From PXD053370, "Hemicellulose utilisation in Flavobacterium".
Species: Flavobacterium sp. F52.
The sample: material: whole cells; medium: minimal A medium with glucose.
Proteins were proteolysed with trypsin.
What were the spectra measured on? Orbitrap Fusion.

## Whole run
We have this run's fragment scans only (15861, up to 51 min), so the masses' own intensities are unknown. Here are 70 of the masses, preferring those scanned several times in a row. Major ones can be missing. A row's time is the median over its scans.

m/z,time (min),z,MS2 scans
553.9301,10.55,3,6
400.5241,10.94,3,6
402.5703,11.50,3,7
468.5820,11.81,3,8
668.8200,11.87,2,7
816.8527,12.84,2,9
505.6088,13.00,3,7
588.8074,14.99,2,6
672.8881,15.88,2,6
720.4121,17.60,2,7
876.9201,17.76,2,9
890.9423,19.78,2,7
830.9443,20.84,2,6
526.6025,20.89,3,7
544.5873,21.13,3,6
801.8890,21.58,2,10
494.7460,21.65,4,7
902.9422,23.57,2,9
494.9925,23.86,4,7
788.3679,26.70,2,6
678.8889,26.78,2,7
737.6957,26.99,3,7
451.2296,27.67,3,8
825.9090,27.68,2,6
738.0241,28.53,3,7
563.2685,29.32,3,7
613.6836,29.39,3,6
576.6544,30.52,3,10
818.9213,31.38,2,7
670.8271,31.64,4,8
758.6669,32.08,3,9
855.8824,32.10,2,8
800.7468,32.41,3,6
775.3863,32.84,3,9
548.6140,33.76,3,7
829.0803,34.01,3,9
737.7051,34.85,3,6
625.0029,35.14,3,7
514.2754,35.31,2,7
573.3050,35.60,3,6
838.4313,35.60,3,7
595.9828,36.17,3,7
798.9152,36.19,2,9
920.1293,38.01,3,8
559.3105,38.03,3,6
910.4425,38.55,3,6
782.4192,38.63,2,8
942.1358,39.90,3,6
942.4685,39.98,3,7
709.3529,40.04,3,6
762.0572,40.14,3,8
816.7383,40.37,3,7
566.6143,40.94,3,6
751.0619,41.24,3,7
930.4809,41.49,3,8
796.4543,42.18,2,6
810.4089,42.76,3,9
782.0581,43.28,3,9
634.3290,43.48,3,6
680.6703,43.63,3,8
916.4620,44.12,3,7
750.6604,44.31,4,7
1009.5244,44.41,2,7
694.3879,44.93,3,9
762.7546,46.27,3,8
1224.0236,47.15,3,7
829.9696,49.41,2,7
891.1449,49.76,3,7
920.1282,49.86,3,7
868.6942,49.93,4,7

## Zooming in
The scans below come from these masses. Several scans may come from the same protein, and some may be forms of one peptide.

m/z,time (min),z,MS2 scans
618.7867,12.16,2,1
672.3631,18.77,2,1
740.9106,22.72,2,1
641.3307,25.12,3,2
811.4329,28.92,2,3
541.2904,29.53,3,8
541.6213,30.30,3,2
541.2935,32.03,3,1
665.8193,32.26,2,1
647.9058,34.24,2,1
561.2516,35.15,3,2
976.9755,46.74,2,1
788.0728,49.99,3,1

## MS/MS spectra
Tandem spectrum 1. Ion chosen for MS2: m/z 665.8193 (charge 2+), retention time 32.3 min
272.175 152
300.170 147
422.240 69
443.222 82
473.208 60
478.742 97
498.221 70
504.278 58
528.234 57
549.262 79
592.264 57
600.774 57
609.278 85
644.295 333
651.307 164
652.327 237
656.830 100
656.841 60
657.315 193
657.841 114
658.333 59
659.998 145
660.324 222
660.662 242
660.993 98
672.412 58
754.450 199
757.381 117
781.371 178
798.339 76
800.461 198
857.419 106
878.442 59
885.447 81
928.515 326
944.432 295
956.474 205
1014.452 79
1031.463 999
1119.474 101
Hits: {"LWSYETEGFAK": "confident, 99%"}
Protein: Nucleoside-diphosphate-sugar pyrophosphorylase/translation initiation factor 2B gamma/epsilon subunits-like protein (NU08_3239, A0A444VVM1, Flavobacterium anhuiense)
Marked peaks:
  272.175 a2
  300.170 b2
  422.240 y4
  609.278 y10²⁺
  652.327 y6
  781.371 y7
  944.432 y8
  1031.463 y9

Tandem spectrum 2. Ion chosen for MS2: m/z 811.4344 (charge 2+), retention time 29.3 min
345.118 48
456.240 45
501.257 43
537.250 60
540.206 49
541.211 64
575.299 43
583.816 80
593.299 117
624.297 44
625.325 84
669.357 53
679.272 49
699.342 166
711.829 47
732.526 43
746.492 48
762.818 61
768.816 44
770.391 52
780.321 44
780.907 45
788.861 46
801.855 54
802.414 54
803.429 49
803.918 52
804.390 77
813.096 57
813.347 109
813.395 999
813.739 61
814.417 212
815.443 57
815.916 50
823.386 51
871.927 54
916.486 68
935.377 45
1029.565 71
Hits: {"VGEGIHLTLNENAVR": "probable, 90%"}
Protein: Outer membrane protein OmpA (SAMN02927916_3701, A0ABY0M434, Flavobacterium anhuiense)
Marked peaks:
  456.240 b5
  575.299 b6-H2O
  583.816 y10²⁺
  593.299 b6
  815.443 y7
  916.486 y8
  1029.565 y9

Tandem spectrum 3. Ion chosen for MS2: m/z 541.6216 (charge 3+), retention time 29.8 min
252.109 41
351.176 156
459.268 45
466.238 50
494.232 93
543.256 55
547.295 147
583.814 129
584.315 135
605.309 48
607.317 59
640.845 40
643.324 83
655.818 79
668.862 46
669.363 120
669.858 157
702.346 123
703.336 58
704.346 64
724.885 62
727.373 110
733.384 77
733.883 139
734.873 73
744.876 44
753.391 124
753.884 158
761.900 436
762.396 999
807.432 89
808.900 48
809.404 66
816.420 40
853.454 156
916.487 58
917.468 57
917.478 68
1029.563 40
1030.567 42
Relative to scan 2, this peptide measures about 0.99 Da heavier. Moved by the same mass, divided by the ion's charge: that scan's y7 to 816.420, y8 to 917.468, y10²⁺ to 584.315.
Hits: {"VGEGIHLTLN[Deamidated]ENAVR": "probable, 85%"}
Protein: Outer membrane protein OmpA (SAMN02927916_3701, A0ABY0M434, Flavobacterium anhuiense)
Marked peaks:
  459.268 y4
  584.315 y10²⁺
  640.845 y11²⁺
  669.363 y12²⁺
  703.336 y6
  733.883 y13²⁺
  753.391 y14-H2O²⁺
  753.884 y14-NH3²⁺
  762.396 y14²⁺
  807.432 b8
  816.420 y7
  917.468 y8

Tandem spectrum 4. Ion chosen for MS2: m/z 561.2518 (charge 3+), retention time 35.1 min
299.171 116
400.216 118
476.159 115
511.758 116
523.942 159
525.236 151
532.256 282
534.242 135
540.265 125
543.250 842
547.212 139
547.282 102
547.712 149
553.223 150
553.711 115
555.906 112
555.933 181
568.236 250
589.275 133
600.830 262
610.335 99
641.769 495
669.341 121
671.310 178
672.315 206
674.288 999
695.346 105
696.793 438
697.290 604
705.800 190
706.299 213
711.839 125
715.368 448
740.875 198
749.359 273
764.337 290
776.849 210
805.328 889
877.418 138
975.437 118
Hits: {"TGLQFC[Carbamidomethyl]GLMMGDHSK": "confident, 99%"}
Protein: Nucleoside-diphosphate-sugar pyrophosphorylase/translation initiation factor 2B gamma/epsilon subunits-like protein (NU08_3239, A0A444VVM1, Flavobacterium anhuiense)
Marked peaks:
  299.171 internal GLQ
  400.216 b4
  525.236 y5-H2O
  543.250 y5
  547.282 b5
  568.236 y10²⁺
  641.769 y11²⁺
  674.288 y6
  696.793 y12-H2O²⁺
  697.290 y12-NH3²⁺
  705.800 y12²⁺
  706.299 y12²⁺+i
  764.337 b7
  805.328 y7
  877.418 b8
  975.437 y9

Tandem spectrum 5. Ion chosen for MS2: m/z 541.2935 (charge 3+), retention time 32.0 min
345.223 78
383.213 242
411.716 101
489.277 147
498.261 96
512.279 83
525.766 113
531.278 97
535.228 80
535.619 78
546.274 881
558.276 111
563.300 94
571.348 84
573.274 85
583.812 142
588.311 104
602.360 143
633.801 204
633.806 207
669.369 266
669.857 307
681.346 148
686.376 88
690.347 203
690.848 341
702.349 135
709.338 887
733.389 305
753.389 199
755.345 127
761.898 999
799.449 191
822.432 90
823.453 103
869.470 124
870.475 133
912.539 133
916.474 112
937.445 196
Against scan 3, the neutral mass is about 0.98 Da lighter. Moved by the same mass, divided by the ion's charge: that scan's y6 to 702.349, y8 to 916.474, y10²⁺ to 583.812, y13²⁺ to 733.389, y14²⁺ to 761.898.
Hits: {"VGEGIHLTLNENAVR": "confident, 99%"}
Protein: Outer membrane protein OmpA (SAMN02927916_3701, A0ABY0M434, Flavobacterium anhuiense)
Marked peaks:
  345.223 y3
  535.619 precursor-NH3³⁺
  583.812 y10²⁺
  588.311 y5
  702.349 y6
  733.389 y13²⁺
  753.389 y14-NH3²⁺
  761.898 y14²⁺
  916.474 y8

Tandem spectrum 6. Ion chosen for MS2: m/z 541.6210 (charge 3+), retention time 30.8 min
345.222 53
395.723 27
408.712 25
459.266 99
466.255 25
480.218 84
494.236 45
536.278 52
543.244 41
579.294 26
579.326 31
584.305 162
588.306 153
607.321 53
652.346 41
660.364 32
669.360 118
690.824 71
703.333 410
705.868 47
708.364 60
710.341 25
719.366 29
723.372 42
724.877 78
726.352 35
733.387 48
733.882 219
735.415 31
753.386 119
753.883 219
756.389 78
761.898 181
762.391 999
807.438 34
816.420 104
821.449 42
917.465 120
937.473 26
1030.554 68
The same precursor as scan 3. Recurring here: scan 3's y4, y6, y7, y8, y10²⁺, y12²⁺, y13²⁺ and y14²⁺.
Hits: {"VGEGIHLTLN[Deamidated]ENAVR": "confident, 99%"}
Protein: Outer membrane protein OmpA (SAMN02927916_3701, A0ABY0M434, Flavobacterium anhuiense)
Marked peaks:
  345.222 y3
  408.712 y7²⁺
  459.266 y4
  584.305 y10²⁺
  588.306 y5
  660.364 y12-H2O²⁺
  669.360 y12²⁺
  703.333 y6
  724.877 b14²⁺
  733.882 y13²⁺
  753.386 y14-H2O²⁺
  753.883 y14-NH3²⁺
  762.391 y14²⁺
  807.438 b8
  816.420 y7
  917.465 y8
  1030.554 y9

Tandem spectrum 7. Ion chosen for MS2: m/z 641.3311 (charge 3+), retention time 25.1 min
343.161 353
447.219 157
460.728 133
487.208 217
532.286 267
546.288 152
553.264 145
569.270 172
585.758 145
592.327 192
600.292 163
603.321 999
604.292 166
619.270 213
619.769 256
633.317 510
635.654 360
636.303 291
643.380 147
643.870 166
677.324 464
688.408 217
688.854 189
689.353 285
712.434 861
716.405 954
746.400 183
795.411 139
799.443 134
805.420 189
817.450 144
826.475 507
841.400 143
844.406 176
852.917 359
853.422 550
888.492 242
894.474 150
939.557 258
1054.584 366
Hits: {"RVEFAITANDKMVNDAK": "confident, 99%"}
Protein: Outer membrane protein OmpA (SAMN02927916_3701, A0ABY0M434, Flavobacterium anhuiense)
Marked peaks:
  447.219 y4
  460.728 y8²⁺
  532.286 b4
  546.288 y5
  553.264 y10²⁺
  603.321 b5
  635.654 precursor-NH3³⁺
  677.324 y6
  688.408 a6
  688.854 b12²⁺
  689.353 b12²⁺+i
  716.405 b6
  795.411 b14²⁺
  799.443 b7-H2O
  805.420 y7
  817.450 b7
  844.406 b15-NH3²⁺
  852.917 b15²⁺
  853.422 b15²⁺+i
  888.492 b8

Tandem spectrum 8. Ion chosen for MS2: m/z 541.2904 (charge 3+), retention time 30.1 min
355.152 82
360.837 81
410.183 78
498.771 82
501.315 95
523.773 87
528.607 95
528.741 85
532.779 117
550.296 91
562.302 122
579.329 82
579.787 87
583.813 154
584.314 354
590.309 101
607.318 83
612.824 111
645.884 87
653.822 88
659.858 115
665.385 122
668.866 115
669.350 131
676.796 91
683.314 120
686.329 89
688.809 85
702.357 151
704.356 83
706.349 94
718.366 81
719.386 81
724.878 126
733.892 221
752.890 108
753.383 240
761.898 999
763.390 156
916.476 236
Same precursor as scan 5, but 2 min earlier. The peaks in common include that scan's y8, y10²⁺ and y14²⁺.
Hits: {"VGEGIHLTLNENAVR": "probable, 90%"}
Protein: Outer membrane protein OmpA (SAMN02927916_3701, A0ABY0M434, Flavobacterium anhuiense)
Marked peaks:
  583.813 y10²⁺
  659.858 y12-H2O²⁺
  668.866 y12²⁺
  724.878 y13-NH3²⁺
  752.890 y14-H2O²⁺
  753.383 y14-NH3²⁺
  761.898 y14²⁺
  916.476 y8

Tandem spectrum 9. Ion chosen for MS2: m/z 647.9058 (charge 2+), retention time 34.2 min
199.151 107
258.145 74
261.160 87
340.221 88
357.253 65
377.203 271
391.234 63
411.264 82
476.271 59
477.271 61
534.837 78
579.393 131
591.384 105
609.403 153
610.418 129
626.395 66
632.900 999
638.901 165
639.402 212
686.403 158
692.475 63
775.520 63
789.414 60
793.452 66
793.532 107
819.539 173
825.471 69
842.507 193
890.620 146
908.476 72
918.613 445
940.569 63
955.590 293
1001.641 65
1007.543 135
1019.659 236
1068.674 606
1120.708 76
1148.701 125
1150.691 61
Hits: {"[Delta:H(2)C(2)]-SIIIRPIVTEK": "probable, 85%"}
Protein: Large ribosomal subunit protein uL23 (rplW, A0A1G5J825, Flavobacterium anhuiense)
Marked peaks:
  258.145 y2-H2O
  340.221 b3
  377.203 y3
  476.271 y4
  534.837 y9²⁺
  591.384 y10²⁺
  609.403 b5
  638.901 precursor-H2O²⁺
  639.402 precursor-NH3²⁺
  686.403 y6
  819.539 b7
  825.471 y7-NH3
  842.507 y7
  890.620 a8
  918.613 b8
  955.590 y8
  1001.641 b9-H2O
  1019.659 b9
  1068.674 y9
  1120.708 a10
  1148.701 b10

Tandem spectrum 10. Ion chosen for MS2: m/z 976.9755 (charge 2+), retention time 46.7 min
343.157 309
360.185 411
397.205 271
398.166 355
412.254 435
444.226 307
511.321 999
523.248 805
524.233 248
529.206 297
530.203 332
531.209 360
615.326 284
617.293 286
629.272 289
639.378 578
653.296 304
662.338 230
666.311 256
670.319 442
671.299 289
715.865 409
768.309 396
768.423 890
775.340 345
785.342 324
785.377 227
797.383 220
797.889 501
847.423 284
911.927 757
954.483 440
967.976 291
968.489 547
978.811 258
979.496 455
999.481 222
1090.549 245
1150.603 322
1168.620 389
Hits: {"AIVQVQEGETIDFYNNI": "confident, 99%"}
Protein: Large ribosomal subunit protein uL23 (rplW, A0A1G5J825, Flavobacterium anhuiense)
Marked peaks:
  343.157 y3-NH3
  360.185 y3
  412.254 b4
  511.321 b5
  523.248 y4
  639.378 b6
  653.296 y5-NH3
  670.319 y5
  768.309 y6-NH3
  768.423 b7
  785.342 y6
  954.483 b9
  967.976 precursor-H2O²⁺
  999.481 y8
  1150.603 b11-H2O
  1168.620 b11

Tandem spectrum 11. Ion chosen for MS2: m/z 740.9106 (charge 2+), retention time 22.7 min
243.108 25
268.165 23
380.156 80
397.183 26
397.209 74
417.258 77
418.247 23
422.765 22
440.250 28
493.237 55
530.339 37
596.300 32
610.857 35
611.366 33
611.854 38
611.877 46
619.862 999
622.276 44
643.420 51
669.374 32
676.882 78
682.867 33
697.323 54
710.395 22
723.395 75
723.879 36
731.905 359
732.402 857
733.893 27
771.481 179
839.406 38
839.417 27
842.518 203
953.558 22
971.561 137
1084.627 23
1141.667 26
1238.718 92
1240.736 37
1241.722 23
Hits: {"QNPGLEAQIINKR": "confident, 99%"}
Protein: Outer membrane channel protein (BB050_03851, A0AAC9GJS0, Flavobacterium anhuiense)
Marked peaks:
  243.108 b2
  268.165 internal PGL
  380.156 b4-NH3
  397.183 b4
  397.209 internal PGLE
  417.258 y3
  493.237 b5-NH3
  530.339 y4
  596.300 internal PGLEAQ
  610.857 y11-H2O²⁺
  619.862 y11²⁺
  622.276 b6-NH3
  643.420 y5
  676.882 y12²⁺
  731.905 precursor-H2O²⁺
  732.402 precursor-NH3²⁺
  771.481 y6
  842.518 y7
  953.558 y8-H2O
  971.561 y8
  1141.667 y10
  1238.718 y11

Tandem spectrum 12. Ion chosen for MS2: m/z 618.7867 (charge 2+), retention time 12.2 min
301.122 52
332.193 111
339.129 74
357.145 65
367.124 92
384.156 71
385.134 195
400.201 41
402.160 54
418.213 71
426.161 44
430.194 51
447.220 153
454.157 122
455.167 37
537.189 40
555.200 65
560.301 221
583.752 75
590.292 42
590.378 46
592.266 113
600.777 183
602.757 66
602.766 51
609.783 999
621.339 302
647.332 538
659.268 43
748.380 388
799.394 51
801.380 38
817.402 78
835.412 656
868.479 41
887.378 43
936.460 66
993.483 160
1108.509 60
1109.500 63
Hits: {"QDGTSTSLDNAK": "confident, 99%"}
Protein: Outer membrane channel protein (BB050_03851, A0AAC9GJS0, Flavobacterium anhuiense)
Marked peaks:
  332.193 y3
  385.134 b4-NH3
  402.160 b4
  418.213 y8²⁺
  430.194 y4-NH3
  447.220 y4
  560.301 y5
  609.783 precursor-H2O²⁺
  647.332 y6
  748.380 y7
  817.402 y8-H2O
  835.412 y8
  887.378 b9-H2O
  936.460 y9
  993.483 y10
  1108.509 y11

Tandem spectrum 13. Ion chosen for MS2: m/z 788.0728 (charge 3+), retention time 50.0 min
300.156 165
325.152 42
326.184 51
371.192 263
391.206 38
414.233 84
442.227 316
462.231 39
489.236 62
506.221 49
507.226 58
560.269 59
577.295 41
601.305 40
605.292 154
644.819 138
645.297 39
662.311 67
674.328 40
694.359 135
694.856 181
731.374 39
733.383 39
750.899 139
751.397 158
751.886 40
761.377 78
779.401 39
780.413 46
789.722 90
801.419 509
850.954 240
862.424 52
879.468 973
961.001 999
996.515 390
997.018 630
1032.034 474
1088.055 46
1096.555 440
Hits: {"AVEAAYGVTIVSVNTMNVRPDR": "confident, 99%"}
Protein: Large ribosomal subunit protein uL23 (rplW, A0A1G5J825, Flavobacterium anhuiense)
Marked peaks:
  300.156 b3
  371.192 b4
  414.233 a5
  442.227 b5
  577.295 a6
  601.305 y10²⁺
  605.292 b6
  644.819 y11²⁺
  662.311 b7
  694.359 y12²⁺
  694.856 y12²⁺+i
  731.374 y20³⁺
  733.383 a8
  750.899 y13²⁺
  751.397 y13²⁺+i
  761.377 b8
  801.419 y14²⁺
  850.954 y15²⁺
  862.424 b9
  879.468 y16²⁺
  961.001 y17²⁺
  996.515 y18²⁺
  997.018 y18²⁺+i
  1032.034 y19²⁺
  1088.055 y20-NH3²⁺
  1096.555 y20²⁺

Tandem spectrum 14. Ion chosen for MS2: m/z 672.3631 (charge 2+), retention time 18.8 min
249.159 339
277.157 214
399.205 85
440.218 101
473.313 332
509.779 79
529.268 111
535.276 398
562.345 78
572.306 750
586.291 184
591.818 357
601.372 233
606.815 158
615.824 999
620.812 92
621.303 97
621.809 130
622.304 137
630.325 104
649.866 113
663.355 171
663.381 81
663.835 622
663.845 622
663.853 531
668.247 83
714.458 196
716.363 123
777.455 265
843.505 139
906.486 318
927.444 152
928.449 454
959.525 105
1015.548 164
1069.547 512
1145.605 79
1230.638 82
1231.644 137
Hits: {"ISGAGDELQGIKR": "confident, 99%"}
Protein: Methylmalonyl-CoA mutase metallochaperone MeaB (SAMN02927916_3047, A0ABY0LVS8, Flavobacterium anhuiense)
Marked peaks:
  473.313 y4
  535.276 y10-NH3²⁺
  572.306 y11²⁺
  601.372 y5
  606.815 y12-H2O²⁺
  615.824 y12²⁺
  663.355 precursor-H2O²⁺
  663.853 precursor-NH3²⁺
  714.458 y6
  843.505 y7
  928.449 b10
  1015.548 y9
  1069.547 y10-NH3
  1230.638 y12

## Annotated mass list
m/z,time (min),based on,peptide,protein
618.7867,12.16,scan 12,QDGTSTSLDNAK,Outer membrane channel protein (A0AAC9GJS0)
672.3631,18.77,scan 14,ISGAGDELQGIKR,Methylmalonyl-CoA mutase metallochaperone MeaB (A0ABY0LVS8)
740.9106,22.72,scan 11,QNPGLEAQIINKR,Outer membrane channel protein (A0AAC9GJS0)
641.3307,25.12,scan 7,RVEFAITANDKMVNDAK,Outer membrane protein OmpA (A0ABY0M434)
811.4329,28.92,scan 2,VGEGIHLTLNENAVR,Outer membrane protein OmpA (A0ABY0M434)
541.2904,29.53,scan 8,VGEGIHLTLNENAVR,Outer membrane protein OmpA (A0ABY0M434)
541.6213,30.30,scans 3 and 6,VGEGIHLTLN[Deamidated]ENAVR,Outer membrane protein OmpA (A0ABY0M434)
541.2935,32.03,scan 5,VGEGIHLTLNENAVR,Outer membrane protein OmpA (A0ABY0M434)
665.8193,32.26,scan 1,LWSYETEGFAK,Nucleoside-diphosphate-sugar pyrophosphorylase/translation initiation factor 2B gamma/epsilon subunits-like protein (A0A444VVM1)
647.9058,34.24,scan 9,[Delta:H(2)C(2)]-SIIIRPIVTEK,rplW
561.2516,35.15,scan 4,TGLQFC[Carbamidomethyl]GLMMGDHSK,Nucleoside-diphosphate-sugar pyrophosphorylase/translation initiation factor 2B gamma/epsilon subunits-like protein (A0A444VVM1)
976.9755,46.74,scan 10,AIVQVQEGETIDFYNNI,rplW
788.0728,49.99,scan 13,AVEAAYGVTIVSVNTMNVRPDR,rplW

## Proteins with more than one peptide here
- Scans 1 and 4: 2 peptides of Nucleoside-diphosphate-sugar pyrophosphorylase/translation initiation factor 2B gamma/epsilon subunits-like protein (NU08_3239, A0A444VVM1, Flavobacterium anhuiense). These scans cover residues 252-277 of its 361 residues.
- Scans 2, 3, 5, 6, 7 and 8: 2 peptides of Outer membrane protein OmpA (SAMN02927916_3701, A0ABY0M434, Flavobacterium anhuiense). These scans cover residues 100-114 and 210-226 of its 231 residues.
- Scans 9, 10 and 13: 3 peptides of Large ribosomal subunit protein uL23 (rplW, A0A1G5J825, Flavobacterium anhuiense). These scans cover residues 2-12, 39-60 and 80-96 of its 96 residues.
- Scans 11 and 12: 2 peptides of Outer membrane channel protein (BB050_03851, A0AAC9GJS0, Flavobacterium anhuiense). These scans cover residues 85-96 and 254-266 of its 436 residues.